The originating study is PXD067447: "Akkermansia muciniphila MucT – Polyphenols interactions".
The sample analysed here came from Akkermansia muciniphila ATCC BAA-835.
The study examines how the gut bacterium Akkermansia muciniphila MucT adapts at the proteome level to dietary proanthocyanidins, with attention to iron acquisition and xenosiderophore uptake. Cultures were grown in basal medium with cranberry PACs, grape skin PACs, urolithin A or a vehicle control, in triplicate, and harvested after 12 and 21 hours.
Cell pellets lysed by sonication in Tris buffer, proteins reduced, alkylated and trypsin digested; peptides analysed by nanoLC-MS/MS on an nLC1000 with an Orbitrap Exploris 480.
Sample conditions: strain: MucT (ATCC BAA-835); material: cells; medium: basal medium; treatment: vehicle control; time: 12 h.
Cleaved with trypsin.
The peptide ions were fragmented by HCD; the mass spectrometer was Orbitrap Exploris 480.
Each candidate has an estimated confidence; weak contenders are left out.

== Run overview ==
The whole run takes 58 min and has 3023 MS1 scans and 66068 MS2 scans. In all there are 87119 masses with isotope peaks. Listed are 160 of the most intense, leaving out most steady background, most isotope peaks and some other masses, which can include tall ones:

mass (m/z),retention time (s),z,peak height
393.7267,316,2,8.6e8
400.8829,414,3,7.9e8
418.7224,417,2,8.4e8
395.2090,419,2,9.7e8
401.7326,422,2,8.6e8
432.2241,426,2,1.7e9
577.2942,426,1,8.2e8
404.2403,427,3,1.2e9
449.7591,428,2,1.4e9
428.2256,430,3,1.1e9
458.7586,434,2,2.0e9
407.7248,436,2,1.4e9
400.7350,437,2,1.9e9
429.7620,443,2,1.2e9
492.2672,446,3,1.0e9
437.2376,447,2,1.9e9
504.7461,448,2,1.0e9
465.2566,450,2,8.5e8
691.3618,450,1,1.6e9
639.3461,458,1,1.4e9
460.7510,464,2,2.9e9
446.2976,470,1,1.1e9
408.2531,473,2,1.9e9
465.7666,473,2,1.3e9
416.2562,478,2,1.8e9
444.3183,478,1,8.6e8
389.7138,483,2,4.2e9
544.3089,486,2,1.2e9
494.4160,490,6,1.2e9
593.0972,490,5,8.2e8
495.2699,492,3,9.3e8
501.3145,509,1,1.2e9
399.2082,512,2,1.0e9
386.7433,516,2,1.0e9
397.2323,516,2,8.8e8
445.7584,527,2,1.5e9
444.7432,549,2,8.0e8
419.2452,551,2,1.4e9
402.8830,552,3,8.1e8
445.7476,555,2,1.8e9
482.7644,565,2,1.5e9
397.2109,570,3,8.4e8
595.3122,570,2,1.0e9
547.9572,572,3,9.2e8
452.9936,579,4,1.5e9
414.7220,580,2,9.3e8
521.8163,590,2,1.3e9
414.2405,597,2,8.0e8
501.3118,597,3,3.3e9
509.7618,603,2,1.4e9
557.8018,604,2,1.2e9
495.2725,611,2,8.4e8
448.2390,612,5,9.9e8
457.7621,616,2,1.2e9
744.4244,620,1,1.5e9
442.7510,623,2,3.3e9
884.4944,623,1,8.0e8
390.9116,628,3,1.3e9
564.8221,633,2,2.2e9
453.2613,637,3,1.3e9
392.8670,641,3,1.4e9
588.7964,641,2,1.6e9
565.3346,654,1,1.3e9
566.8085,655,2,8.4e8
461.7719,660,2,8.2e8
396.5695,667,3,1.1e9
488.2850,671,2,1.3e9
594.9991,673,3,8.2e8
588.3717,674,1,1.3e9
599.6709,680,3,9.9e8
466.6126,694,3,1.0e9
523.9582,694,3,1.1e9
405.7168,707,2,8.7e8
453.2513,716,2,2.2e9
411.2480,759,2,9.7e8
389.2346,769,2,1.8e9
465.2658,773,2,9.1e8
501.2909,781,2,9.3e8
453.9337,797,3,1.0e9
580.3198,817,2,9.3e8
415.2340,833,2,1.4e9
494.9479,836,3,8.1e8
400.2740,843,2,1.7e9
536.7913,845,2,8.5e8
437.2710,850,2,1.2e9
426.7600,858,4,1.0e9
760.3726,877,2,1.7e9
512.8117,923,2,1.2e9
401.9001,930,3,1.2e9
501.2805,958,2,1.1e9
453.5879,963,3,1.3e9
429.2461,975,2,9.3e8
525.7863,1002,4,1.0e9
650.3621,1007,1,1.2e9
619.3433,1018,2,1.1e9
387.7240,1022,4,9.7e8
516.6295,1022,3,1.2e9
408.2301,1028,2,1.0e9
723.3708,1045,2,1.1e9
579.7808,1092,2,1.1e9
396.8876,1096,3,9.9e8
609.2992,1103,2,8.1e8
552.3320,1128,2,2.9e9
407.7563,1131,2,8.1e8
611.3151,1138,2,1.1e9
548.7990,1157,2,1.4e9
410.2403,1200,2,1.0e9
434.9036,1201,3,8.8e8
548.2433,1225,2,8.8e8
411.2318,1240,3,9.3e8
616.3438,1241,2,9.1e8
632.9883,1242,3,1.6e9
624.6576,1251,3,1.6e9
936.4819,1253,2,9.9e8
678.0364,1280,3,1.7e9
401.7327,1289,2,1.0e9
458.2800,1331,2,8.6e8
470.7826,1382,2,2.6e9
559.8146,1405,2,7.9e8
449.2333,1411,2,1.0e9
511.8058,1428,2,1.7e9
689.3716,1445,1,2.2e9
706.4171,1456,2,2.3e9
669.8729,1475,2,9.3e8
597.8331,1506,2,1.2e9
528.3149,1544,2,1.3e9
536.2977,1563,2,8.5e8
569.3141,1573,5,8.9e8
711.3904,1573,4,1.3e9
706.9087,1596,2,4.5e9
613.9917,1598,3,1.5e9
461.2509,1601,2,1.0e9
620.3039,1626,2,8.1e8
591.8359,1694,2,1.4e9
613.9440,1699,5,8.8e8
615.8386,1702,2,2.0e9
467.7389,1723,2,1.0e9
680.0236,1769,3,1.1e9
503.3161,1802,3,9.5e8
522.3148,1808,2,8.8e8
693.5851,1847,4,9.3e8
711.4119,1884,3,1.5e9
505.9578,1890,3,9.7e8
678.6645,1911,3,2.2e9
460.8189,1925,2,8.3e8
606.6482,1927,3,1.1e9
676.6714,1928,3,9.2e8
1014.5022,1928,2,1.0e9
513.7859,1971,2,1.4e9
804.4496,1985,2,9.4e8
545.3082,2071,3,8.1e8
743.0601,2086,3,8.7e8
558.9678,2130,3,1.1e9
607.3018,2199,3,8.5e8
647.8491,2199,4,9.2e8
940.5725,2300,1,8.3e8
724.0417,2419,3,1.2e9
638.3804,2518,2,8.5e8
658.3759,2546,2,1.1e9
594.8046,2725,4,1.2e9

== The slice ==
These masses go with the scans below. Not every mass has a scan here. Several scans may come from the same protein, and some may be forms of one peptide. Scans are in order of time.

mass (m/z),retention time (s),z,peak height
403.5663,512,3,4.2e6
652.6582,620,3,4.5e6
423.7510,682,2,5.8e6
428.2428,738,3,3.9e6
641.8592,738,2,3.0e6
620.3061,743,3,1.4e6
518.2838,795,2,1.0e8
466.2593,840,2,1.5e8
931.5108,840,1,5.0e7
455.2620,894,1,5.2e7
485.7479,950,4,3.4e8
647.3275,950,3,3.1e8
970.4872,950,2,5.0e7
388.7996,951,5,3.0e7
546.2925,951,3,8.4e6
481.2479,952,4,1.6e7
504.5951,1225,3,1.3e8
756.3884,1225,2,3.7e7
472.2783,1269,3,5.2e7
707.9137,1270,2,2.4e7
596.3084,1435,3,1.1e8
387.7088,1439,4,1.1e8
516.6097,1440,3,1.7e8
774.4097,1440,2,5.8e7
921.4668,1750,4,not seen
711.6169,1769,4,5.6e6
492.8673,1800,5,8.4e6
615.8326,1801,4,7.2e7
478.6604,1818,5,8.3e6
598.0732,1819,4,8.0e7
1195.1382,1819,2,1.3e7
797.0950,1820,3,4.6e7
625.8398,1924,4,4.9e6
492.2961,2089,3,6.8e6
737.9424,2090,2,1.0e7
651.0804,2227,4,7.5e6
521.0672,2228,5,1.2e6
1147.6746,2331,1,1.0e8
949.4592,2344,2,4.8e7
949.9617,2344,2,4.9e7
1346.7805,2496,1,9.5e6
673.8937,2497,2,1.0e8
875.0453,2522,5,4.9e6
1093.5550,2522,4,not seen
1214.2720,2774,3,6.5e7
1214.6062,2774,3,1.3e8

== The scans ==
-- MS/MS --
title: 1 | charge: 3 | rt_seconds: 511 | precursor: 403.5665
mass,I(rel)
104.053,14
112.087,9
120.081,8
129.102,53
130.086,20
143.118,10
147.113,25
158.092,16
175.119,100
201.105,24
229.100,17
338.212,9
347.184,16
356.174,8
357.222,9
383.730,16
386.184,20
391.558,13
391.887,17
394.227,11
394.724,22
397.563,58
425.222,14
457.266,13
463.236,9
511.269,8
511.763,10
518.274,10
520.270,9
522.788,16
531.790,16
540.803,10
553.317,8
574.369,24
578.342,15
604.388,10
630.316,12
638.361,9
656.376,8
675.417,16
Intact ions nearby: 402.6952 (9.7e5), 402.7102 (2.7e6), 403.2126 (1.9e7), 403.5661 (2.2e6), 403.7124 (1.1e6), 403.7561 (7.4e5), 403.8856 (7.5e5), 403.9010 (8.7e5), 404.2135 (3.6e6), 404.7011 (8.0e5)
Peptide call: ELREKKFMK
Estimated probability: 90%
Protein: Large ribosomal subunit protein uL14 (rplN, B2UMS9)
Annotation:
397.563 → p-H2O+++
129.102 → y1-H2O+
147.113 → y1+
130.086 → y1-NH3+
522.788 → b8-H2O++
383.730 → b6-H2O++
531.790 → b8++
104.053 → imm M
425.222 → y3+
457.266 → b7-H2O++
112.087 → imm R-NH3
638.361 → b5-H2O+
120.081 → imm F
656.376 → b5+
553.317 → y4+

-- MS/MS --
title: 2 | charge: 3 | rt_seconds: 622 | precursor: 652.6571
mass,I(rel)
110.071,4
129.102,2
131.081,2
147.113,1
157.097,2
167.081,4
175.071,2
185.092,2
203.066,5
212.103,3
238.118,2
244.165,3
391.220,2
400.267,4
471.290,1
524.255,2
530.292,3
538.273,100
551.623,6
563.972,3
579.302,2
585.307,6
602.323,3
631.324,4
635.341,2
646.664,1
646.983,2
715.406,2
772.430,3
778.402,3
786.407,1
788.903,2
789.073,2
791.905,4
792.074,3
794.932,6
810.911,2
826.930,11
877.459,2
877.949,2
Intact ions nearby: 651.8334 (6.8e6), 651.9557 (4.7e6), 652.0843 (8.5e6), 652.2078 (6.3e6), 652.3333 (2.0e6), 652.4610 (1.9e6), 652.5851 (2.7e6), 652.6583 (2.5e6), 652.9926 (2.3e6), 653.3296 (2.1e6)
Peptide call: SDTPTIREM(ox)HGLSDKPR
Estimated probability: 90%
Protein: DNA-directed RNA polymerase subunit beta' (rpoC, B2UQY1)
Annotation:
826.930 → y14++
794.932 → y14-CH4SO++
551.623 → y14+++
585.307 → y15+++
203.066 → b2+
631.324 → p-CH4SO+++
110.071 → imm H
400.267 → y3+
772.430 → y7+
602.323 → y5+
778.402 → y13++
877.459 → y15++
646.983 → p-NH3+++
175.071 → a2+
715.406 → y6+

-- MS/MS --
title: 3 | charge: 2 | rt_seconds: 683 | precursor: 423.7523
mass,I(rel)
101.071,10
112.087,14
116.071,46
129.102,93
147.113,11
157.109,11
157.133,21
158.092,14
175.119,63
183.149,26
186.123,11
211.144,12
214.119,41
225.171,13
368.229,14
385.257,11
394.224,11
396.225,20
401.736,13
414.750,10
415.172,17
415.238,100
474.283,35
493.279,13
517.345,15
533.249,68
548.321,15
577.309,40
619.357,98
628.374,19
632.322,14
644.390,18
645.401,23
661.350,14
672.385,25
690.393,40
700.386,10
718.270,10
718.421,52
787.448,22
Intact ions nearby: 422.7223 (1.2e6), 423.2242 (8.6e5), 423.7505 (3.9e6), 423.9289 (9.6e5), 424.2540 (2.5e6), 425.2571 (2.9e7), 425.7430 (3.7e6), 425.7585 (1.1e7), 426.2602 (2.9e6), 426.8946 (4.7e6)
Peptide call: RIFGPTR
Estimated probability: 95%
Protein: DNA-directed RNA polymerase subunit beta' (rpoC, B2UQY1)
Annotation:
415.238 → p-NH3++
175.119 → y1+
577.309 → y5+
690.393 → y6+
474.283 → b4+
672.385 → b6+
644.390 → a6+
112.087 → imm R-NH3
158.092 → y1-NH3+
157.109 → y1-H2O+
414.750 → p-H2O++

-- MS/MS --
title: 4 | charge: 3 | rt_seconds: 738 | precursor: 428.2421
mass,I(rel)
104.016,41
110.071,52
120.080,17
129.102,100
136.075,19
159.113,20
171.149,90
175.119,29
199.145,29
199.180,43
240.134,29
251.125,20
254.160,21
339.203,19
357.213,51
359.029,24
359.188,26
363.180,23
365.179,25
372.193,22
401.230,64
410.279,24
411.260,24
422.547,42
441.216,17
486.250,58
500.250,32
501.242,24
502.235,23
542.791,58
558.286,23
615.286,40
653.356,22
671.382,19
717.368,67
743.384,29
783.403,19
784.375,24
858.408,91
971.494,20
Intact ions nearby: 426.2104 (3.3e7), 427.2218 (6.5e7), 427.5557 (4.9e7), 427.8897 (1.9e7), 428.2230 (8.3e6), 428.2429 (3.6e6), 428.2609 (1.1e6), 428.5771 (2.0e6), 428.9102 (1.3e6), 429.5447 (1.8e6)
Peptide call: VVIIDKDNNPR
Estimated probability: 99%
Protein: Large ribosomal subunit protein uL14 (rplN, B2UMS9)
Annotation:
858.408 → y7+
171.149 → a2+
486.250 → y8++
542.791 → y9++
357.213 → internal IDK
615.286 → y5+
743.384 → y6+
199.145 → b2+
175.119 → y1+
372.193 → y6++
254.160 → y2-H2O+
971.494 → y8+

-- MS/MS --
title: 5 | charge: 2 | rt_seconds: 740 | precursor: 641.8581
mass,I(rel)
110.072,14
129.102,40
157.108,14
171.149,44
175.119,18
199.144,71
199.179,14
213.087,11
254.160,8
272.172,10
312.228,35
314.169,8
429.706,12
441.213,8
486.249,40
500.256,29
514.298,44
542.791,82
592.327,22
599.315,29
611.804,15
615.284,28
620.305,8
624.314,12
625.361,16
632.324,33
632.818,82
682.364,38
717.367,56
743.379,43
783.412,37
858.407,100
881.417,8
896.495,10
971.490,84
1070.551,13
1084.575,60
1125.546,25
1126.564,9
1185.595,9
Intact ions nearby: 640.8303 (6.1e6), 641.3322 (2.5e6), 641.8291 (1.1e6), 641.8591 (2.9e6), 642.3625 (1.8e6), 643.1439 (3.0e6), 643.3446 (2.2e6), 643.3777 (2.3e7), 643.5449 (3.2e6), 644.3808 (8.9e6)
Same neutral mass as scan 4, at another charge and at about the same time. Recurring here: scan 4's b2+, y1+, y5+, y6+, y7+, y8+, y8++ and y9++.
Peptide call: VVIIDKDNNPR
Estimated probability: 99%
Protein: Large ribosomal subunit protein uL14 (rplN, B2UMS9)
Annotation:
858.407 → y7+
971.490 → y8+
542.791 → y9++
199.144 → b2+
1084.575 → y9+
171.149 → a2+
743.379 → y6+
486.249 → y8++
312.228 → b3+
500.256 → y4+
615.284 → y5+
592.327 → y10++
175.119 → y1+
157.108 → y1-H2O+
429.706 → y7++
272.172 → y2+
254.160 → y2-H2O+

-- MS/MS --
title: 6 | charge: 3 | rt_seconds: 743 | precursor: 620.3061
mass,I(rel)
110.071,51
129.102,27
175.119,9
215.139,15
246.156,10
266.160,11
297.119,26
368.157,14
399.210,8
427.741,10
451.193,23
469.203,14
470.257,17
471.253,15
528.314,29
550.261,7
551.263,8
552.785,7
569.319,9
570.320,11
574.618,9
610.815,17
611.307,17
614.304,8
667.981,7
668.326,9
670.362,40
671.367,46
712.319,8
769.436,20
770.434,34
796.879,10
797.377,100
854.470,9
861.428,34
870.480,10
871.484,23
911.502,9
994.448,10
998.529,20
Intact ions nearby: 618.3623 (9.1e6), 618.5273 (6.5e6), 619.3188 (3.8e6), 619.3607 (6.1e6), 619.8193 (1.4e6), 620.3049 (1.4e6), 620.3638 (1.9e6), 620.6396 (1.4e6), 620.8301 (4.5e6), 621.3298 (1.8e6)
Peptide call: HKGITCDRCGVEVTNAR
Estimated probability: 90%
Protein: DNA-directed RNA polymerase subunit beta' (rpoC, B2UQY1)
Annotation:
797.377 → y15++
110.071 → imm H
861.428 → y16++
266.160 → b2+
246.156 → y2+
175.119 → y1+
574.618 → y16+++
614.304 → p-H2O+++
712.319 → y13++
552.785 → y10++

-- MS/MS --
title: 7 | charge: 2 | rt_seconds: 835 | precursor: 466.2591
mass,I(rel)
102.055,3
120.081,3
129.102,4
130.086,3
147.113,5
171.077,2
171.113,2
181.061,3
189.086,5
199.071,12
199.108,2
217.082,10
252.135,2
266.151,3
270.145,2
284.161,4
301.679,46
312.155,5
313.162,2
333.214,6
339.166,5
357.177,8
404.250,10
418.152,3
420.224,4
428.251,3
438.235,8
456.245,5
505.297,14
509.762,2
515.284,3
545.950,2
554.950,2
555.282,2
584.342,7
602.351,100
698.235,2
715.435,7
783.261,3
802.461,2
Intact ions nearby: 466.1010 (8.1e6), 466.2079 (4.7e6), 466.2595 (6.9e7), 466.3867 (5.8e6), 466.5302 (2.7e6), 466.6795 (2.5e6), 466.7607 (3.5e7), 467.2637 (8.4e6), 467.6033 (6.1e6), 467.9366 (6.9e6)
Peptide call: ESIPTASVK
Estimated probability: 99%
Protein: Large ribosomal subunit protein uL14 (rplN, B2UMS9)
Annotation:
602.351 → y6+
301.679 → y6++
505.297 → y5+
199.071 → b2-H2O+
217.082 → b2+
404.250 → y4+
357.177 → internal PTAS
584.342 → y6-H2O+
715.435 → y7+
333.214 → y3+
312.155 → b3-H2O+
456.245 → internal PTASV
147.113 → y1+
189.086 → a2+
129.102 → y1-H2O+
130.086 → y1-NH3+
102.055 → a1+
252.135 → internal PTA-H2O
199.108 → internal PT
270.145 → internal PTA
171.113 → internal PT-CO
802.461 → y8+

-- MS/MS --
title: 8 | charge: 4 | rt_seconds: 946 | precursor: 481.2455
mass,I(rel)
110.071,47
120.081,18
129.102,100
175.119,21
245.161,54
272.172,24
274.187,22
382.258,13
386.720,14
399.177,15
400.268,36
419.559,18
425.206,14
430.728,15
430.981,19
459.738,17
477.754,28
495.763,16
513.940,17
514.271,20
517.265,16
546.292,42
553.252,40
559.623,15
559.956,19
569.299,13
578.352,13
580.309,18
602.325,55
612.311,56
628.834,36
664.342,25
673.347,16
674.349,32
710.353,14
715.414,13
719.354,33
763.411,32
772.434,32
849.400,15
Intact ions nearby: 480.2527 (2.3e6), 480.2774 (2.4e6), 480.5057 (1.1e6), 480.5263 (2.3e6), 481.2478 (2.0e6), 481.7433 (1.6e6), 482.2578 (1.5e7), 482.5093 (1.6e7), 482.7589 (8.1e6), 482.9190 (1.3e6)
Peptide call: SDT(-h2o)PTIREMHGLSDKPR
Estimated probability: 25%
Close rivals: SDTPT(-h2o)IREMHGLSDKPR 25%; S(-h2o)DTPTIREMHGLSDKPR 15%; SDTPTIRE(-h2o)MHGLSDKPR 15%
Same sequence; the site is what is uncertain.
Protein: DNA-directed RNA polymerase subunit beta' (rpoC, B2UQY1), if the peptide is right
Annotation, taking the likeliest candidate:
612.311 → y16+++
602.325 → y5+
110.071 → imm H
546.292 → y14+++
400.268 → y3+
772.434 → y7+
272.172 → y2+
175.119 → y1+
514.271 → y13+++ iso1
430.981 → y15++++ iso1
513.940 → y13+++
430.728 → y15++++
386.720 → y7++
382.258 → y3-H2O+
715.414 → y6+

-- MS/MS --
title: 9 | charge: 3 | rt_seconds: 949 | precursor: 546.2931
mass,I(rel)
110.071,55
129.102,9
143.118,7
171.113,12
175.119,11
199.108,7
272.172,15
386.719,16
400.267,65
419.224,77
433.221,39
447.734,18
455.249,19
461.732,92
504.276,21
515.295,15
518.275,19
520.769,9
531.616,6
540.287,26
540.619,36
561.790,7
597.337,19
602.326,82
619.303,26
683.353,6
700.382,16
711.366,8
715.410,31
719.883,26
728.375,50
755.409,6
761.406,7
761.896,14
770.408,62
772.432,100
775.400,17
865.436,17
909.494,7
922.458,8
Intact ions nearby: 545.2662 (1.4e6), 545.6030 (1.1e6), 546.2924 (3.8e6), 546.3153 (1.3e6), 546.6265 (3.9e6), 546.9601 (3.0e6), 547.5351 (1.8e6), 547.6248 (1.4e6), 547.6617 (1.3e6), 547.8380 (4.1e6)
Against scan 2, the neutral mass is about 319.09 Da lighter. The peaks in common include scan 2's y3+, y5+, y6+ and y7+.
Peptide call: PTIREMHGLSDKPR
Estimated probability: 99%
Protein: DNA-directed RNA polymerase subunit beta' (rpoC, B2UQY1)
Annotation:
772.432 → y7+
461.732 → b8++
602.326 → y5+
400.267 → y3+
770.408 → y13++
110.071 → imm H
728.375 → b6+
433.221 → b7++
540.619 → p-NH3+++
715.410 → y6+
540.287 → p-H2O+++
719.883 → y12++
619.303 → b11++
455.249 → y8++
518.275 → b9++
597.337 → b5+
865.436 → b7+
700.382 → a6+
386.719 → y7++
515.295 → y4+
272.172 → y2+
761.896 → y13-NH3++
171.113 → a2+
175.119 → y1+
520.769 → y9++
922.458 → b8+
711.366 → y12-NH3++
561.790 → b10++
761.406 → y13-H2O++
909.494 → y8+
199.108 → b2+
755.409 → y7-NH3+
683.353 → b12++

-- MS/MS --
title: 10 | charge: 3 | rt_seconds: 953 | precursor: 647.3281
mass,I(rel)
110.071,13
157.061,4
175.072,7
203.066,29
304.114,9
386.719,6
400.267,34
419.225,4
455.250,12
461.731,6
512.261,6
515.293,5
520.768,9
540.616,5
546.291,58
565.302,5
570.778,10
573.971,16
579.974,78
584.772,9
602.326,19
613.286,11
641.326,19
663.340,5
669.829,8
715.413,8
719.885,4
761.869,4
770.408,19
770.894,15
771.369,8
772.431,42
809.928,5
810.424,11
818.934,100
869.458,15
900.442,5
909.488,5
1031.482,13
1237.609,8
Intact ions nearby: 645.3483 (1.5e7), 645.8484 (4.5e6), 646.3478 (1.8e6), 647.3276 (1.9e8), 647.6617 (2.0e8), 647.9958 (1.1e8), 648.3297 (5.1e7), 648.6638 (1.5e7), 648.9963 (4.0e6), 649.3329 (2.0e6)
Against scan 2, the neutral mass is about 15.99 Da lighter. The peaks in common include scan 2's b2+, y3+, y5+, y6+ and y7+. Moved by the same mass, divided by the ion's charge: scan 2's y13++ to 770.408, y14++ to 818.934, y14+++ to 546.291, y15++ to 869.458, y15+++ to 579.974.
Peptide call: SDTPTIREMHGLSDKPR
Estimated probability: 99%
Protein: DNA-directed RNA polymerase subunit beta' (rpoC, B2UQY1)
Annotation:
818.934 → y14++
579.974 → y15+++
546.291 → y14+++
772.431 → y7+
400.267 → y3+
203.066 → b2+
770.408 → y13++
602.326 → y5+
641.326 → p-H2O+++
869.458 → y15++
110.071 → imm H
1031.482 → b9+
455.250 → y8++
810.424 → y14-NH3++
613.286 → b11++
584.772 → b10++
520.768 → y9++
304.114 → b3+
669.829 → b12++
715.413 → y6+
175.072 → a2+
386.719 → y7++
512.261 → y9-NH3++
900.442 → b8+
663.340 → y11++
515.293 → y4+
909.488 → y8+
809.928 → y14-H2O++
719.885 → y12++

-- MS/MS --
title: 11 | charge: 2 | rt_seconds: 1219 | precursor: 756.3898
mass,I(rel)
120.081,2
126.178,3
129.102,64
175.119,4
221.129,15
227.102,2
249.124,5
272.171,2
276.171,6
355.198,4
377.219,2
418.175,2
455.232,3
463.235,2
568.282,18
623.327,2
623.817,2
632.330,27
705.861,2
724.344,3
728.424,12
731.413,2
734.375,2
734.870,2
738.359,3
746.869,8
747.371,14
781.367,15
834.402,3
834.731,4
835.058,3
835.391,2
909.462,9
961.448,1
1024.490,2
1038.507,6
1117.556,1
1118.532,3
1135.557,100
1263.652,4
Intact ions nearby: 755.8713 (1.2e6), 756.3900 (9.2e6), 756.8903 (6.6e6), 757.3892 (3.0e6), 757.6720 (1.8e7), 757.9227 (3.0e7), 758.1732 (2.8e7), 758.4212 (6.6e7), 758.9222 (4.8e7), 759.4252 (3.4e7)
Peptide call: TFKPEKGGLFCER
Estimated probability: 99%
Protein: DNA-directed RNA polymerase subunit beta' (rpoC, B2UQY1)
Annotation:
1135.557 → y10+
632.330 → y11++
568.282 → y10++
781.367 → y7+
221.129 → a2+
909.462 → y8+
276.171 → internal FK
1038.507 → y9+
249.124 → b2+
355.198 → internal KPE
175.119 → y1+
1263.652 → y11+
455.232 → y8++
1118.532 → y10-NH3+
724.344 → y6+
623.817 → y11-NH3++
227.102 → internal PE
623.327 → y11-H2O++
377.219 → b3+
705.861 → y12++
120.081 → imm F
731.413 → b6+
1117.556 → y10-H2O+

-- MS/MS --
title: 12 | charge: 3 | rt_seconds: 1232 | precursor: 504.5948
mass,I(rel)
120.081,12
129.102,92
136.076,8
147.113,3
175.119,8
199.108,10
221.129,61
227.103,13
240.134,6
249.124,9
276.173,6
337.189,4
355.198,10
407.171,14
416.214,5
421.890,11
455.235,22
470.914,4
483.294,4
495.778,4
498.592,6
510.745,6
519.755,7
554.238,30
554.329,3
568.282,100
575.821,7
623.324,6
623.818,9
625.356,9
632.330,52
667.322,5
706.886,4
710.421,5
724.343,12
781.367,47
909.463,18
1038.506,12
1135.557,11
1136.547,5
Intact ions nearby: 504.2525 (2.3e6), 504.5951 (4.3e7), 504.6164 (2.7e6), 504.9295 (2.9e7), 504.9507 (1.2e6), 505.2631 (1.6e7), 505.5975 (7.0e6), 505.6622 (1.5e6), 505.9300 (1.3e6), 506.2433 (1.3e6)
The same neutral mass as scan 11, in a different charge state and at about the same time. Recurring here: that scan's y6+, y7+, y8+, y8++, y9+, y10+, y10++ and y11++.
Peptide call: TFKPEKGGLFCER
Estimated probability: 99%
Protein: DNA-directed RNA polymerase subunit beta' (rpoC, B2UQY1)
Annotation:
568.282 → y10++
221.129 → a2+
632.330 → y11++
781.367 → y7+
554.238 → y4+
455.235 → y8++
909.463 → y8+
407.171 → y3+
227.103 → internal PE
724.343 → y6+
120.081 → imm F
1038.506 → y9+
1135.557 → y10+
421.890 → y11+++
355.198 → internal KPE
199.108 → internal PE-CO
623.818 → y11-NH3++
249.124 → b2+
175.119 → y1+
519.755 → y9++
276.173 → internal FK
498.592 → p-H2O+++
623.324 → y11-H2O++
510.745 → y9-H2O++
667.322 → y5+
470.914 → y12+++
483.294 → internal KPEK
337.189 → internal KPE-H2O

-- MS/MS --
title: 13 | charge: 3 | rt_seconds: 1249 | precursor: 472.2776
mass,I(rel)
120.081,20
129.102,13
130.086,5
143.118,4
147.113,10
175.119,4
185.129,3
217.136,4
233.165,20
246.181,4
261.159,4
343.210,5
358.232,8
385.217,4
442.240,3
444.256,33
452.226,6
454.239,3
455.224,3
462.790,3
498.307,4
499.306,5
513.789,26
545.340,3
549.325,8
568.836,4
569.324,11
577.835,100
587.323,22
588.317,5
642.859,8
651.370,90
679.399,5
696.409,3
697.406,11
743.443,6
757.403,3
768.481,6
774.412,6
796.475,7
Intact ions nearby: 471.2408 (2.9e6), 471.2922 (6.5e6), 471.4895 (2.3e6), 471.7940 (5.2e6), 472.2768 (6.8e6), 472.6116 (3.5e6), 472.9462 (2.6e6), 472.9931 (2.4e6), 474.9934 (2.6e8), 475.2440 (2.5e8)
Peptide call: IFGPVARELREK
Estimated probability: 90%
Protein: Large ribosomal subunit protein uL14 (rplN, B2UMS9)
Annotation:
577.835 → y10++
651.370 → y11++
120.081 → imm F
233.165 → a2+
129.102 → y1-H2O+
569.324 → y10-NH3++
147.113 → y1+
549.325 → y9++
642.859 → y11-NH3++
130.086 → y1-NH3+
261.159 → b2+
568.836 → y10-H2O++
545.340 → y4+

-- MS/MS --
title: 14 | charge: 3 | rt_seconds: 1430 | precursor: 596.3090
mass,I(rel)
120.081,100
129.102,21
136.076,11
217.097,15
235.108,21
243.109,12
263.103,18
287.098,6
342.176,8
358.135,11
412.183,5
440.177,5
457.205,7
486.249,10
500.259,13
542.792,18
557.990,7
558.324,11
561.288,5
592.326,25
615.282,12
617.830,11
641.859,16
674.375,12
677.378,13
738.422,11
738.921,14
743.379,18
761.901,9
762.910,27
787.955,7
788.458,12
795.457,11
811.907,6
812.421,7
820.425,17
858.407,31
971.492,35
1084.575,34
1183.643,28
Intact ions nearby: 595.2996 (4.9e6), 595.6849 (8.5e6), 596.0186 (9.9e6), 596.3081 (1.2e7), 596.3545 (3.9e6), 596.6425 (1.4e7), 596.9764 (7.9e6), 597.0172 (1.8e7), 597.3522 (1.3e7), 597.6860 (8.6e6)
Relative to scan 4, this peptide measures about 504.20 Da heavier. Shared peaks include scan 4's y5+, y6+, y7+, y8+, y8++ and y9++.
Peptide call: FDGNAVVIIDKDNNPR
Estimated probability: 99%
Protein: Large ribosomal subunit protein uL14 (rplN, B2UMS9)
Annotation:
120.081 → imm F
971.492 → y8+
1084.575 → y9+
858.407 → y7+
1183.643 → y10+
762.910 → y14++
592.326 → y10++
235.108 → a2+
263.103 → b2+
542.792 → y9++
743.379 → y6+
820.425 → y15++
641.859 → y11++
500.259 → y4+
677.378 → y12++
243.109 → internal GNA
615.282 → y5+
358.135 → internal DGNA
486.249 → y8++
342.176 → internal GNAV
287.098 → internal DGN
811.907 → y15-NH3++

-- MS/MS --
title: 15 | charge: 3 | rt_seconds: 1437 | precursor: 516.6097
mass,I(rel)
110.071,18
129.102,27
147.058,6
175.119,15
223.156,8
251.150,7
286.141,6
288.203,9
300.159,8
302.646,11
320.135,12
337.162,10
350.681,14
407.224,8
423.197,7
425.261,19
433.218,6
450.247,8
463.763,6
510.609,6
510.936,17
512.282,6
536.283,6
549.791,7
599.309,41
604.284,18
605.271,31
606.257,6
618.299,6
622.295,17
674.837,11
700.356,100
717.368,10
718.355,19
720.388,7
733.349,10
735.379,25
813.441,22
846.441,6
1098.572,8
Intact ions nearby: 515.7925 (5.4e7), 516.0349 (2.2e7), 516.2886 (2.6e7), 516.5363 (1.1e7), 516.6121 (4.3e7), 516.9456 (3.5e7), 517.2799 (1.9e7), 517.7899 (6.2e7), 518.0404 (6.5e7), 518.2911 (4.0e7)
Peptide call: QAHIGDIITC(pam)HIR
Estimated probability: 90%
Protein: Large ribosomal subunit protein uL14 (rplN, B2UMS9)
Annotation:
700.356 → y5+
599.309 → y4+
605.271 → b6-NH3+
735.379 → b7+
813.441 → y6+
718.355 → b7-NH3+
425.261 → y3+
110.071 → imm H
604.284 → b6-H2O+
622.295 → b6+
510.936 → p-NH3+++
175.119 → y1+
350.681 → y5++
320.135 → b3-NH3+
302.646 → b6-H2O++
717.368 → b7-H2O+
337.162 → b3+
288.203 → y2+
450.247 → b4+
1098.572 → y9+
223.156 → internal HI-CO
407.224 → y6++
300.159 → y4++
423.197 → internal HIGD
549.791 → y9++
251.150 → internal HI
510.609 → p-H2O+++
463.763 → y7++
286.141 → internal IGD
433.218 → b4-NH3+

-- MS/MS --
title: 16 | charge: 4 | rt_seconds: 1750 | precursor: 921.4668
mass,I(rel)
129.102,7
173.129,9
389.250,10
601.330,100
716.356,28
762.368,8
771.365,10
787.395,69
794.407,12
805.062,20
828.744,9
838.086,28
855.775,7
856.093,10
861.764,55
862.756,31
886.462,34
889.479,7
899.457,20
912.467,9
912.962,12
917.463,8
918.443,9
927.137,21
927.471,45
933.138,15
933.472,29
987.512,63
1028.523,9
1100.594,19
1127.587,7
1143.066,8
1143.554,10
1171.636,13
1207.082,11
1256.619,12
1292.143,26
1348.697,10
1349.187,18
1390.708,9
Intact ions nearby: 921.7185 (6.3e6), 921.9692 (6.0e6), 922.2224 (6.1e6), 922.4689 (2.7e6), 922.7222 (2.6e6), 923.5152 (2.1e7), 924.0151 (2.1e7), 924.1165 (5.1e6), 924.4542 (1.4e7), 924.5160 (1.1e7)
Peptide call: SDTPTIREMHGLSDKPRTFDQVAITVADPDTIR
Estimated probability: 90%
Protein: DNA-directed RNA polymerase subunit beta' (rpoC, B2UQY1)
Annotation:
601.330 → y5+
787.395 → y7+
987.512 → y9+
861.764 → b23+++
886.462 → y8+
933.472 → b25+++ iso1
838.086 → b22+++
716.356 → y6+
1292.143 → b23++
805.062 → b21+++
899.457 → b24+++
1100.594 → y10+
933.138 → b25+++
1171.636 → y11+
1256.619 → b22++
1207.082 → b21++
389.250 → y3+
1348.697 → b24++
1390.708 → b25-NH3++
1143.066 → b20++
762.368 → b20+++

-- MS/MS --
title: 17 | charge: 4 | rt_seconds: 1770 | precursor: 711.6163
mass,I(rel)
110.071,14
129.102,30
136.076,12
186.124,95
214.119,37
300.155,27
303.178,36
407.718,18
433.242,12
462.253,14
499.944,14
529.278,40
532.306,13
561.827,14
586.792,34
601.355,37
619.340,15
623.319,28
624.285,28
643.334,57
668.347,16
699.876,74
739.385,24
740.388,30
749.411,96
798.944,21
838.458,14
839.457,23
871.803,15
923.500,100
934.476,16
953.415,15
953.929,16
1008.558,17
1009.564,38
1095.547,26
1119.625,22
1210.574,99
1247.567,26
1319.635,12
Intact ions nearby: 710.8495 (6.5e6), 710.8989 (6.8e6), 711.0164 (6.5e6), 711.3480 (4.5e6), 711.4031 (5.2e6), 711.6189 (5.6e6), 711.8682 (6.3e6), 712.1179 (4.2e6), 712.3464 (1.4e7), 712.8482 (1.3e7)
Peptide call: DDGSVLRFDGNAVVIIDKDNNPRGTR
Estimated probability: 90%
Protein: Large ribosomal subunit protein uL14 (rplN, B2UMS9)
Annotation:
749.411 → y13++
699.876 → y12++
643.334 → y11++
529.278 → y9++
586.792 → y10++
624.285 → b12++
1247.567 → b12+
798.944 → y14++
407.718 → y7++
871.803 → y24+++
499.944 → y13+++
Probably mixed in: LADIGLVAHLDQR, charge 2, m/z 710.90; its peaks: b3+ 300.155, y2+ 303.178, y5+ 668.347, y6+ 739.385, y7+ 838.458, y9+ 1008.558

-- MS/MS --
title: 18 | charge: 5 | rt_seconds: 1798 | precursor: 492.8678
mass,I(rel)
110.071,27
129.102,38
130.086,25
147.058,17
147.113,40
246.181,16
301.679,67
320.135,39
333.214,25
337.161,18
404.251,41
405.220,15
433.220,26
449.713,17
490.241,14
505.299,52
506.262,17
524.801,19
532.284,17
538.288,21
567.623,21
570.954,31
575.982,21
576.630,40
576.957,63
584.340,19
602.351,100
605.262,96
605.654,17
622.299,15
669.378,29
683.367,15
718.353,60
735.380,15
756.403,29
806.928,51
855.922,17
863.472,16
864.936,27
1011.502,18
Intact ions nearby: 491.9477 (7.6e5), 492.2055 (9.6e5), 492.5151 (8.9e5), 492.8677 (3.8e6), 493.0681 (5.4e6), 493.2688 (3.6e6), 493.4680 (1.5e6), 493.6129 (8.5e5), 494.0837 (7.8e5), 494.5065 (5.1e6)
Against scan 15, this peptide measures about 912.50 Da heavier. Recurring here: scan 15's b3+, b6+ and b7+. Shifted by that mass, divided by the ion's charge: that scan's y4++ to 756.403 (y13++ here), y5++ to 806.928 (y14++ here), y6++ to 863.472 (y15++ here).
Peptide call: QAHIGDIITC(pam)HIRESIPTASVK
Estimated probability: 75%
Protein: Large ribosomal subunit protein uL14 (rplN, B2UMS9), if the peptide is right
Annotation:
602.351 → y6+
605.262 → b6-NH3+
301.679 → y6++
718.353 → b7-NH3+
505.299 → y5+
806.928 → y14++
404.251 → y4+
147.113 → y1+
320.135 → b3-NH3+
129.102 → y1-H2O+
756.403 → y13++
669.378 → y12++
864.936 → b15-NH3++
110.071 → imm H
433.220 → b4-NH3+
130.086 → y1-NH3+
333.214 → y3+
575.982 → y15+++
538.288 → y14+++
584.340 → y6-H2O+
337.161 → b3+
863.472 → y15++
246.181 → y2+
735.380 → b7+
622.299 → b6+
490.241 → b5-NH3+

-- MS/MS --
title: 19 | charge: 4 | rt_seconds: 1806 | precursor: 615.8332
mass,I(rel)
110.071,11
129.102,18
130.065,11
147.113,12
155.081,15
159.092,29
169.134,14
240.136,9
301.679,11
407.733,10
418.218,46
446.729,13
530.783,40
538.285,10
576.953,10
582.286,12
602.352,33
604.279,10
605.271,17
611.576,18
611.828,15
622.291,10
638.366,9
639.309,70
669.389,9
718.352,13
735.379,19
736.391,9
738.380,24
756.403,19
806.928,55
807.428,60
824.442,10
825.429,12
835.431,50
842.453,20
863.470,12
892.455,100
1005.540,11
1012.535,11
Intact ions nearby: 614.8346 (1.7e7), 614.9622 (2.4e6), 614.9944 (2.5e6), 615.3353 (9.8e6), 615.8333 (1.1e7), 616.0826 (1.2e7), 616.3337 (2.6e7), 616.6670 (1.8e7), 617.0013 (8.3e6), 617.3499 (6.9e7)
Peptide call: QAHIGDIITC(pam)HIRESIPTASVK
Estimated probability: 40%
Protein: Large ribosomal subunit protein uL14 (rplN, B2UMS9), if the peptide is right
Annotation:
807.428 → y14++ iso1
806.928 → y14++
602.352 → y6+
735.379 → b7+
756.403 → y13++
129.102 → y1-H2O+
611.576 → p-NH3++++
605.271 → b6-NH3+
611.828 → p-NH3++++ iso1
718.352 → b7-NH3+
863.470 → y15++
147.113 → y1+
301.679 → y6++
110.071 → imm H
604.279 → b6-H2O+
622.291 → b6+
538.285 → y14+++

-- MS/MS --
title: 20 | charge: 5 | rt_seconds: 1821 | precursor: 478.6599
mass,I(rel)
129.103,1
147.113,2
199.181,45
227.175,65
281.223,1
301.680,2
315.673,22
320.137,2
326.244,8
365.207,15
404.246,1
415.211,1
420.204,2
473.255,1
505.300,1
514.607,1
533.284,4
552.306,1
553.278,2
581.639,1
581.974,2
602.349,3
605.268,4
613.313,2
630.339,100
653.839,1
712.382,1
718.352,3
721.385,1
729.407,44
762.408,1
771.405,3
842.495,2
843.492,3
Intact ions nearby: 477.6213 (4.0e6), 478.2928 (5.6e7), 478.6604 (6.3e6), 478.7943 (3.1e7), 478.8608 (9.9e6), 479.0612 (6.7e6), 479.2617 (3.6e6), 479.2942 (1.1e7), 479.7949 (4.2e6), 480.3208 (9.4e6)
Against scan 7, the neutral mass is about 1457.76 Da heavier. Recurring here: scan 7's y1+, y4+, y5+, y6+ and y6++.
Peptide call: QAHIGDIITCHIRESIPTASVK
Estimated probability: 90%
Protein: Large ribosomal subunit protein uL14 (rplN, B2UMS9)
Annotation:
605.268 → b6-NH3+
602.349 → y6+
771.405 → y14++
718.352 → b7-NH3+
301.680 → y6++
320.137 → b3-NH3+
147.113 → y1+
129.103 → y1-H2O+
721.385 → b13-NH3++
505.300 → y5+
404.246 → y4+
712.382 → y13-NH3++
514.607 → y14+++
762.408 → y14-H2O++
552.306 → y15+++
Probably mixed in: LIVPLNMR, charge 2, m/z 478.29; its peaks: b2+ 227.175, b3+ 326.244, y3+ 420.204, y4+ 533.284, y5+ 630.339, y6+ 729.407, y7+ 842.495

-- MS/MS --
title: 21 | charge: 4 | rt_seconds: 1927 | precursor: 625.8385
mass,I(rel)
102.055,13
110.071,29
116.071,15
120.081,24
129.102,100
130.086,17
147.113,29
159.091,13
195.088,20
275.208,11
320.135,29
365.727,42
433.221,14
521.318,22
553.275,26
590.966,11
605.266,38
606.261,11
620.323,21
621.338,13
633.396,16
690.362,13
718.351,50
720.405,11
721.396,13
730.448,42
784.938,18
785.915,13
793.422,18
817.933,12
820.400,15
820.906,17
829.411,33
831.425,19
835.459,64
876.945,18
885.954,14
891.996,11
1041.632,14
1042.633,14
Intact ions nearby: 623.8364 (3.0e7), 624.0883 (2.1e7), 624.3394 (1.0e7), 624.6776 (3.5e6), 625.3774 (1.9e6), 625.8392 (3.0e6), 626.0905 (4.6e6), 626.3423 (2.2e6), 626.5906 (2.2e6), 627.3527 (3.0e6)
Peptide call: (pyro)-QAHIGDIITCHIRESIPTASVKK
Estimated probability: 99%
Protein: Large ribosomal subunit protein uL14 (rplN, B2UMS9)
Annotation:
129.102 → y1-H2O+
835.459 → y15++
718.351 → b7+
730.448 → y7+
365.727 → y7++
605.266 → b6+
829.411 → b15++
320.135 → b3+
110.071 → imm H
147.113 → y1+
553.275 → b15+++
831.425 → b8+
784.938 → y14++
876.945 → b16-H2O++
820.906 → b15-NH3++
130.086 → y1-NH3+
633.396 → y6+
820.400 → b15-H2O++
885.954 → b16++
433.221 → b4+
102.055 → imm E
621.338 → p-H2O++++
891.996 → y16++
590.966 → b16+++
275.208 → y2+

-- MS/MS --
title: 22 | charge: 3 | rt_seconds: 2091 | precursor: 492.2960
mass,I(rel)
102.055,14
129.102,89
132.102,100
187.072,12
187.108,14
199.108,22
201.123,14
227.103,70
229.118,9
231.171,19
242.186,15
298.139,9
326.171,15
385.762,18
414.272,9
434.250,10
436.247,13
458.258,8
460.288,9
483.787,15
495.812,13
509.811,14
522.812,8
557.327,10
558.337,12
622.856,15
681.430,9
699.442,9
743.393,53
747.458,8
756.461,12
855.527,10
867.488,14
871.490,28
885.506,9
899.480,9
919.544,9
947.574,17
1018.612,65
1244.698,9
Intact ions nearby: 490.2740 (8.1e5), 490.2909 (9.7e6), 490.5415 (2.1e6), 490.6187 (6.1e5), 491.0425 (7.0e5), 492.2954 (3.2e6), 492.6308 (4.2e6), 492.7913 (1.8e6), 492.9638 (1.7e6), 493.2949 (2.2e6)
Peptide call: KFMKIVSLAPEVL
Estimated probability: 99%
Protein: Large ribosomal subunit protein uL14 (rplN, B2UMS9)
Annotation:
132.102 → y1+
1018.612 → b9+
231.171 → y2+
947.574 → b8+
622.856 → b11++
326.171 → internal PEV
102.055 → imm E
509.811 → b9++
558.337 → b10++
1244.698 → b11+
298.139 → internal APE
747.458 → b6+

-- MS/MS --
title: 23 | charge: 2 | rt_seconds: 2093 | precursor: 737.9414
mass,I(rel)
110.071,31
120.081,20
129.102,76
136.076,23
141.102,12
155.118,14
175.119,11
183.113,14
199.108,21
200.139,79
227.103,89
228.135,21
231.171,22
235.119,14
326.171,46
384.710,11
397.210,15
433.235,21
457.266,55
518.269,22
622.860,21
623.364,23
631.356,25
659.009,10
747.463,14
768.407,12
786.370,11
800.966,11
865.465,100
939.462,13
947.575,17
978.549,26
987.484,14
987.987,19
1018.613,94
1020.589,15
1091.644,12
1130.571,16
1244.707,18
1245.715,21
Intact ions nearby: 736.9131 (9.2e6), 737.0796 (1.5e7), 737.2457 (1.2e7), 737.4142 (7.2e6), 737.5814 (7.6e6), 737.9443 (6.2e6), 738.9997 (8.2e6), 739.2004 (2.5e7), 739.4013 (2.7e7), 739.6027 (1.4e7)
Same neutral mass as scan 22, in a different charge state and at about the same time. The peaks in common include that scan's b6+, b8+, b9+, b11+, b11++ and y2+.
Peptide call: KFMKIVSLAPEVL
Estimated probability: 90%
Protein: Large ribosomal subunit protein uL14 (rplN, B2UMS9)
Annotation:
1018.613 → b9+
457.266 → y4+
326.171 → internal PEV
623.364 → b11++ iso1
231.171 → y2+
622.860 → b11++
1245.715 → b11+ iso1
120.081 → imm F
1244.707 → b11+
947.575 → b8+
397.210 → internal APEV
747.463 → b6+

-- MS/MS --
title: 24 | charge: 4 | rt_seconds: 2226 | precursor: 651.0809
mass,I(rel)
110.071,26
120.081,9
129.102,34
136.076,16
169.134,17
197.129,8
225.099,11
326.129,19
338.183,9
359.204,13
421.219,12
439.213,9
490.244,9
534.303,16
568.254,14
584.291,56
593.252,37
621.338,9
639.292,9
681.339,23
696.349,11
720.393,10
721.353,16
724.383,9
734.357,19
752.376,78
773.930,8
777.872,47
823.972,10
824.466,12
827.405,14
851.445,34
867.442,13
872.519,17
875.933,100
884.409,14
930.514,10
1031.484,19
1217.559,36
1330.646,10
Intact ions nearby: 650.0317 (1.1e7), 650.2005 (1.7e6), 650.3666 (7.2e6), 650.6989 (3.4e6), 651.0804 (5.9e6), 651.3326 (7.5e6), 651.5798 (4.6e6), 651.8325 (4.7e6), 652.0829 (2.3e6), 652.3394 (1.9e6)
Peptide call: MGHIELAVPVSHIWFYKCMPSR
Estimated probability: 99%
Protein: DNA-directed RNA polymerase subunit beta' (rpoC, B2UQY1)
Annotation:
875.933 → y14++
752.376 → b7+
584.291 → y14+++
777.872 → y12++
593.252 → y5+
1217.559 → y9+
851.445 → b8+
110.071 → imm H
681.339 → b6+
326.129 → b3+
1031.484 → y8+
734.357 → y11++
169.134 → internal VP-CO
721.353 → y6+
136.076 → imm Y
534.303 → internal PVSHI
884.409 → y7+
827.405 → y13++
568.254 → b5+
359.204 → y3+
421.219 → internal PVSH
225.099 → internal SH
1330.646 → y10+
439.213 → b4+
120.081 → imm F
338.183 → internal SHI
490.244 → y4+
724.383 → a7+
197.129 → internal VP

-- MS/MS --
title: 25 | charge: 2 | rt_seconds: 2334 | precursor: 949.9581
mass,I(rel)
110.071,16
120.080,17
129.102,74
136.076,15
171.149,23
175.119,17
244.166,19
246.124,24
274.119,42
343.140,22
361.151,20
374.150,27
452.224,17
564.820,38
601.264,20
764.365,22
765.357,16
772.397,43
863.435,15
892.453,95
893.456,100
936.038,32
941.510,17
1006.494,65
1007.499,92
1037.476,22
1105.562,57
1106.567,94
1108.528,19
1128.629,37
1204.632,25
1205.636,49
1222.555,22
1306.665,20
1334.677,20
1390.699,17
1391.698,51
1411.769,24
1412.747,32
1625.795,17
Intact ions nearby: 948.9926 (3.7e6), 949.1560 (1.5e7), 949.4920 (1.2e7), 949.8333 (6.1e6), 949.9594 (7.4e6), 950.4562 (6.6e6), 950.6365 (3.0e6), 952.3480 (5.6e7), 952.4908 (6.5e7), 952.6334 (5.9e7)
Peptide call: SWSFGEVVN(deam)PETINYR
Estimated probability: 85%
Protein: DNA-directed RNA polymerase subunit beta' (rpoC, B2UQY1)
Annotation:
893.456 → y7+ iso1
892.453 → y7+
1106.567 → y9+
1007.499 → y8+
1391.698 → y12+
1205.636 → y10+
274.119 → b2+
246.124 → a2+
343.140 → b3-H2O+
1334.677 → y11+
361.151 → b3+
175.119 → y1+
120.080 → imm F
452.224 → y3+
1625.795 → y14+
136.076 → imm Y

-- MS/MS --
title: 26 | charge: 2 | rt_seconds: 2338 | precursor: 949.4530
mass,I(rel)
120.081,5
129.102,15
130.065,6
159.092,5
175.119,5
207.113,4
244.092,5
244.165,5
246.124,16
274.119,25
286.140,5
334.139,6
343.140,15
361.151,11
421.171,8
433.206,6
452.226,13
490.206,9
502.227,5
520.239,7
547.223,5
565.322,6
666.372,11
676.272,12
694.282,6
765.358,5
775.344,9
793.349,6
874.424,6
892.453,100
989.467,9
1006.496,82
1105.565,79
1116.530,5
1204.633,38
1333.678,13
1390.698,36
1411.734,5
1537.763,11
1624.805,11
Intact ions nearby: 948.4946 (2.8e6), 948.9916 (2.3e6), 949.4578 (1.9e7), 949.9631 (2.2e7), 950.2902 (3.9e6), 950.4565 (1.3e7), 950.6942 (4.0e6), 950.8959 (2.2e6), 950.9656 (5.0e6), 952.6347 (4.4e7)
Compared with scan 25, the neutral mass is about 1.01 Da lighter. Shared peaks include that scan's b2+, b3+, y1+, y3+ and y7+. Moved by the same mass: scan 25's y8+ to 1006.496, y9+ to 1105.565, y10+ to 1204.633, y11+ to 1333.678, y12+ to 1390.698.
Peptide call: SWSFGEVVNPETINYR
Estimated probability: 90%
Protein: DNA-directed RNA polymerase subunit beta' (rpoC, B2UQY1)
Annotation:
892.453 → y7+
1006.496 → y8+
1105.565 → y9+
1204.633 → y10+
1390.698 → y12+
274.119 → b2+
246.124 → a2+
343.140 → b3-H2O+
1333.678 → y11+
452.226 → y3+
676.272 → b6-H2O+
361.151 → b3+
1624.805 → y14+
1537.763 → y13+
775.344 → b7-H2O+
490.206 → b4-H2O+
989.467 → y8-NH3+
421.171 → internal SFGE
793.349 → b7+
334.139 → internal FGE
694.282 → b6+
433.206 → internal FGEV
286.140 → internal GEV
175.119 → y1+
159.092 → imm W
120.081 → imm F
765.358 → a7+

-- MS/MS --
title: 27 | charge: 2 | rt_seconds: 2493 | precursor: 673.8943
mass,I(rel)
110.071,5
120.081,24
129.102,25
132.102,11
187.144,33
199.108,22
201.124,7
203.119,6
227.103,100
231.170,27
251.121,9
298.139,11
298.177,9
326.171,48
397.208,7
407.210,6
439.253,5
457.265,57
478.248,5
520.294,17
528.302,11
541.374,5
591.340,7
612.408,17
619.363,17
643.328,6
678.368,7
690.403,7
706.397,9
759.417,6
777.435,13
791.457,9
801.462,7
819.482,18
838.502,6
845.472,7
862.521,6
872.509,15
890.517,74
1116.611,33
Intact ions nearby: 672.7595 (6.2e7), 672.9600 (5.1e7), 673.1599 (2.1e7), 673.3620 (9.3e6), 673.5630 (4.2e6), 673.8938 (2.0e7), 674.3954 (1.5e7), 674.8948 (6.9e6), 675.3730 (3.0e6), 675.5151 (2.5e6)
Against scan 22, the neutral mass is about 128.09 Da lighter. Shared peaks include that scan's y1+ and y2+. Shifted by that mass: scan 22's b6+ to 619.363 (b5+ here), b8+ to 819.482 (b7+ here), b9+ to 890.517 (b8+ here), b11+ to 1116.611 (b10+ here).
Peptide call: FMKIVSLAPEVL
Estimated probability: 99%
Protein: Large ribosomal subunit protein uL14 (rplN, B2UMS9)
Annotation:
227.103 → internal PE
890.517 → b8+
457.265 → y4+
326.171 → internal PEV
1116.611 → b10+
231.170 → y2+
120.081 → imm F
199.108 → internal PE-CO
819.482 → b7+
520.294 → b4+
619.363 → b5+
872.509 → b8-H2O+
528.302 → y5+
132.102 → y1+
298.139 → internal APE
706.397 → b6+
251.121 → a2+
397.208 → internal APEV
201.124 → internal SL
801.462 → b7-H2O+
407.210 → b3+
862.521 → a8+
439.253 → y4-H2O+

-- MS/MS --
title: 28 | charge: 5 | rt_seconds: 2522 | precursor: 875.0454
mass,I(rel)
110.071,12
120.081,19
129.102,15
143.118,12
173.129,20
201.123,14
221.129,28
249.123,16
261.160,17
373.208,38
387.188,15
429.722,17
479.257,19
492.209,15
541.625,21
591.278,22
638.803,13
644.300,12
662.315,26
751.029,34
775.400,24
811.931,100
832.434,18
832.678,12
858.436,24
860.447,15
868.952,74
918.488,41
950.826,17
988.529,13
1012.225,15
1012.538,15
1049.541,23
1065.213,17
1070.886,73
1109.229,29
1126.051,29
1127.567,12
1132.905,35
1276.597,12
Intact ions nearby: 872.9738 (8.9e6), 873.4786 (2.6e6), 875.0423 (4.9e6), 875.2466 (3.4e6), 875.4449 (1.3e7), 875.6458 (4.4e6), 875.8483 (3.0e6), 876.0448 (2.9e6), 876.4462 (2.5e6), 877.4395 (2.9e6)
Peptide call: TFDQVAITVADPDTIRSWSFGEVVNPETINYRTFKPEK
Estimated probability: 90%
Protein: DNA-directed RNA polymerase subunit beta' (rpoC, B2UQY1)
Annotation:
811.931 → y13++
868.952 → y14++
1070.886 → y27+++
918.488 → y15++
373.208 → y3+
1132.905 → y29+++
1109.229 → y28+++
1126.051 → b20++
221.129 → a2+
662.315 → b6+
858.436 → b8-H2O+
775.400 → b7+
591.278 → b5+
541.625 → y13+++
173.129 → internal TV-CO
120.081 → imm F
249.123 → b2+
387.188 → internal TVAD
129.102 → y1-H2O+
860.447 → y14-NH3++
492.209 → b4+
201.123 → internal TV
644.300 → b6-H2O+

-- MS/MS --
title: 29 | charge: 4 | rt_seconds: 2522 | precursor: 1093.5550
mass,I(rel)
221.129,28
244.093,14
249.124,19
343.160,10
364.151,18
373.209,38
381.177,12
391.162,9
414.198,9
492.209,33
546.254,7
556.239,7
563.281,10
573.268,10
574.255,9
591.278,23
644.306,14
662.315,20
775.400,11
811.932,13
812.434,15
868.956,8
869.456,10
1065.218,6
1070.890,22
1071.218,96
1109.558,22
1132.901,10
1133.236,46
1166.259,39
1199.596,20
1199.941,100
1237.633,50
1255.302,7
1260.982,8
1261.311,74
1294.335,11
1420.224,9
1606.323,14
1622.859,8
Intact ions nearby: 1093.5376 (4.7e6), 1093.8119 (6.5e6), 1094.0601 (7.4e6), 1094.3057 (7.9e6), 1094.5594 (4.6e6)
The same neutral mass as scan 28, at another charge and at about the same time. Recurring here: scan 28's b5+, b6+, b7+, y3+, y13++, y14++, y27+++ and y29+++.
Peptide call: TFDQVAITVADPDTIRSWSFGEVVNPETINYRTFKPEK
Estimated probability: 90%
Protein: DNA-directed RNA polymerase subunit beta' (rpoC, B2UQY1)
Annotation:
373.209 → y3+
492.209 → b4+
221.129 → a2+
591.278 → b5+
1070.890 → y27+++
662.315 → b6+
249.124 → b2+
364.151 → b3+
812.434 → y13++ iso1
644.306 → b6-H2O+
811.932 → y13++
775.400 → b7+
573.268 → b5-H2O+
563.281 → a5+
1132.901 → y29+++
343.160 → internal DQV
869.456 → y14++ iso1
574.255 → b5-NH3+
414.198 → internal DQVA
391.162 → internal FDQ
1260.982 → y33+++
1622.859 → y13+
868.956 → y14++

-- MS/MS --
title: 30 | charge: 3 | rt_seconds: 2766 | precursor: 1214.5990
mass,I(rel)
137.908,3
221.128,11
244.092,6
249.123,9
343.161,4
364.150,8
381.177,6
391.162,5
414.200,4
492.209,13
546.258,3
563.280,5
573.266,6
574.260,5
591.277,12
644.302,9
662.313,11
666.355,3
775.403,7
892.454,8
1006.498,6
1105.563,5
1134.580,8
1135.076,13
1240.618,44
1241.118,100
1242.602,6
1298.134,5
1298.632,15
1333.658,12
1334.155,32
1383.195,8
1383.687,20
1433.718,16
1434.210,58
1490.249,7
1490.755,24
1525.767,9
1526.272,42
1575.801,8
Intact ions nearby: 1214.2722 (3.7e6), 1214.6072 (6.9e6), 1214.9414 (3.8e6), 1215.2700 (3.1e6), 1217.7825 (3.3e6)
Peptide call: no peptide assigned

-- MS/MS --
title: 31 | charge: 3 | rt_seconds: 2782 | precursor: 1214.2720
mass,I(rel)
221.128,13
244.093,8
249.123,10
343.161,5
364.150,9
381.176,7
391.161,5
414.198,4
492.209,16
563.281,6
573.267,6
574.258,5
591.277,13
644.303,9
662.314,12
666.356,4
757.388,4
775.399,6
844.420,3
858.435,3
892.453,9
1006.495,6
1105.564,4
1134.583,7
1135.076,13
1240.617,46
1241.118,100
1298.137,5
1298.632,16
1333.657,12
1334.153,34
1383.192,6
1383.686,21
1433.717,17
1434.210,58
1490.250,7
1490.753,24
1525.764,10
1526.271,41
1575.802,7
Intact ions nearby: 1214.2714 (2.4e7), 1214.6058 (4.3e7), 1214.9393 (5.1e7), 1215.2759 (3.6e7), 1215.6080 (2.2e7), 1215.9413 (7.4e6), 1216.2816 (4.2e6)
Compared with scan 28, this peptide measures about 730.40 Da lighter. Shared peaks include that scan's b2+, b4+, b5+, b6+ and b7+.
Peptide call: TFDQVAITVADPDTIRSWSFGEVVNPETINYR
Estimated probability: 90%
Protein: DNA-directed RNA polymerase subunit beta' (rpoC, B2UQY1)
Annotation:
1241.118 → y21++ iso1
1240.617 → y21++
492.209 → b4+
1298.632 → y22++ iso1
221.128 → a2+
1135.076 → y19++ iso1
591.277 → b5+
662.314 → b6+
249.123 → b2+
1525.764 → y27++
644.303 → b6-H2O+
364.150 → b3+
892.453 → y7+
244.093 → internal DQ
1134.583 → y19++
1490.250 → y26++
1383.192 → y24++
573.267 → b5-H2O+
775.399 → b7+
1006.495 → y8+
563.281 → a5+
1298.137 → y22++
391.161 → internal FDQ
343.161 → internal DQV
414.198 → internal DQVA
1105.564 → y9+
757.388 → b7-H2O+
666.356 → y5+
858.435 → b8-H2O+

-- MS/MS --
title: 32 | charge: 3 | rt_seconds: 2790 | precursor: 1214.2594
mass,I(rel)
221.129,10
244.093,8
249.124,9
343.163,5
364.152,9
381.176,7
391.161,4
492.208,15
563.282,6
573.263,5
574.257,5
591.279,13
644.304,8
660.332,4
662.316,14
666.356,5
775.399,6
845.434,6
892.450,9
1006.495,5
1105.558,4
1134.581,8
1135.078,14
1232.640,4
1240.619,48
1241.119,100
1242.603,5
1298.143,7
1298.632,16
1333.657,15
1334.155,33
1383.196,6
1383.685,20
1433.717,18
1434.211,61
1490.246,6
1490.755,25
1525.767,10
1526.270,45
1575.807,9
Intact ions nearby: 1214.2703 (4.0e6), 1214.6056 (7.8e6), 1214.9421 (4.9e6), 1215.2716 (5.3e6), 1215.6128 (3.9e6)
The same precursor as scan 31 and at about the same time. Shared peaks include scan 31's y8+, y9+, y19++, y21++, y22++, y24++, y26++ and y27++.
Peptide call: TFDQVAITVADPDTIRSWSFGEVVNPETINYR
Estimated probability: 90%
Protein: DNA-directed RNA polymerase subunit beta' (rpoC, B2UQY1)
Annotation:
1241.119 → y21++ iso1
1240.619 → y21++
1433.717 → y25++
1333.657 → y11+
492.208 → b4+
1135.078 → y19++ iso1
662.316 → b6+
591.279 → b5+
1525.767 → y27++
221.129 → a2+
892.450 → y7+
249.124 → b2+
364.152 → b3+
644.304 → b6-H2O+
1134.581 → y19++
1298.143 → y22++
1490.246 → y26++
1383.196 → y24++
775.399 → b7+
563.282 → a5+
1006.495 → y8+
573.263 → b5-H2O+
574.257 → b5-NH3+
343.163 → internal DQV
666.356 → y5+
391.161 → internal FDQ
1105.558 → y9+

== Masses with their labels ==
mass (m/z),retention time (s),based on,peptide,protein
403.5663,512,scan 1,ELREKKFMK,rplN
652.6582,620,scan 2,SDTPTIREM(ox)HGLSDKPR,rpoC
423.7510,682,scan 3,RIFGPTR,rpoC
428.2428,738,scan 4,VVIIDKDNNPR,rplN
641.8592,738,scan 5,VVIIDKDNNPR,rplN
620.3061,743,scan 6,HKGITCDRCGVEVTNAR,rpoC
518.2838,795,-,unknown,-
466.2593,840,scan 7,ESIPTASVK,rplN
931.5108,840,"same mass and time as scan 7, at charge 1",ESIPTASVK,rplN
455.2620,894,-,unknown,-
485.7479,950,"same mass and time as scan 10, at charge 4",SDTPTIREMHGLSDKPR,rpoC
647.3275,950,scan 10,SDTPTIREMHGLSDKPR,rpoC
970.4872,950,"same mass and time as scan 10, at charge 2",SDTPTIREMHGLSDKPR,rpoC
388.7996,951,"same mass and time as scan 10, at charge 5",SDTPTIREMHGLSDKPR,rpoC
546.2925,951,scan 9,PTIREMHGLSDKPR,rpoC
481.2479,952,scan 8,SDT(-h2o)PTIREMHGLSDKPR (only a guess),"rpoC, if the peptide is right"
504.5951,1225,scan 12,TFKPEKGGLFCER,rpoC
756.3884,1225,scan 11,TFKPEKGGLFCER,rpoC
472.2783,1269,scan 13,IFGPVARELREK,rplN
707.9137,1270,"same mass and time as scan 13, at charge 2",IFGPVARELREK,rplN
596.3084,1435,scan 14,FDGNAVVIIDKDNNPR,rplN
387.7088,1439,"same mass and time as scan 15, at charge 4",QAHIGDIITC(pam)HIR,rplN
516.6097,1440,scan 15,QAHIGDIITC(pam)HIR,rplN
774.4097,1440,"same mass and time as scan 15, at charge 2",QAHIGDIITC(pam)HIR,rplN
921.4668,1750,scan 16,SDTPTIREMHGLSDKPRTFDQVAITVADPDTIR,rpoC
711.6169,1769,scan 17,DDGSVLRFDGNAVVIIDKDNNPRGTR,rplN
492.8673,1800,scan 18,QAHIGDIITC(pam)HIRESIPTASVK (uncertain),"rplN, if the peptide is right"
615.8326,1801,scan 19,QAHIGDIITC(pam)HIRESIPTASVK (only a guess),"rplN, if the peptide is right"
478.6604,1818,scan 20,QAHIGDIITCHIRESIPTASVK,rplN
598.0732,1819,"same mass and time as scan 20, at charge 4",QAHIGDIITCHIRESIPTASVK,rplN
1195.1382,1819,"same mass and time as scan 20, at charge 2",QAHIGDIITCHIRESIPTASVK,rplN
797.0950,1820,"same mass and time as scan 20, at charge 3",QAHIGDIITCHIRESIPTASVK,rplN
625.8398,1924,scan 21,(pyro)-QAHIGDIITCHIRESIPTASVKK,rplN
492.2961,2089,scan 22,KFMKIVSLAPEVL,rplN
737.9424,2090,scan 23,KFMKIVSLAPEVL,rplN
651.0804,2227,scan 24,MGHIELAVPVSHIWFYKCMPSR,rpoC
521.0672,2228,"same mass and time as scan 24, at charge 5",MGHIELAVPVSHIWFYKCMPSR,rpoC
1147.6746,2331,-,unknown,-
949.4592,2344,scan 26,SWSFGEVVNPETINYR,rpoC
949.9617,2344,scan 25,SWSFGEVVN(deam)PETINYR,rpoC
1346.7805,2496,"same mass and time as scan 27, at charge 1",FMKIVSLAPEVL,rplN
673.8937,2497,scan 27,FMKIVSLAPEVL,rplN
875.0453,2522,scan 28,TFDQVAITVADPDTIRSWSFGEVVNPETINYRTFKPEK,rpoC
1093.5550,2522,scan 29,TFDQVAITVADPDTIRSWSFGEVVNPETINYRTFKPEK,rpoC
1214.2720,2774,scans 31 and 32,TFDQVAITVADPDTIRSWSFGEVVNPETINYR,rpoC
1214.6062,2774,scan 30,unknown,-

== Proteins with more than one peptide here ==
- Scans 1, 4, 5, 7, 13, 14, 15, 17, 20, 21, 22, 23 and 27: 11 peptides of Large ribosomal subunit protein uL14 (rplN, B2UMS9). These scans cover residues 31-53 and 71-121 of its 121 residues. Scans 18 and 19 may belong here too.
- Scans 2, 3, 6, 9, 10, 11, 12, 16, 24, 25, 26, 28, 29, 31 and 32: 10 peptides of DNA-directed RNA polymerase subunit beta' (rpoC, B2UQY1). These scans cover residues 2-69, 83-99 and 105-126 of its 1398 residues. Scan 8 may belong here too.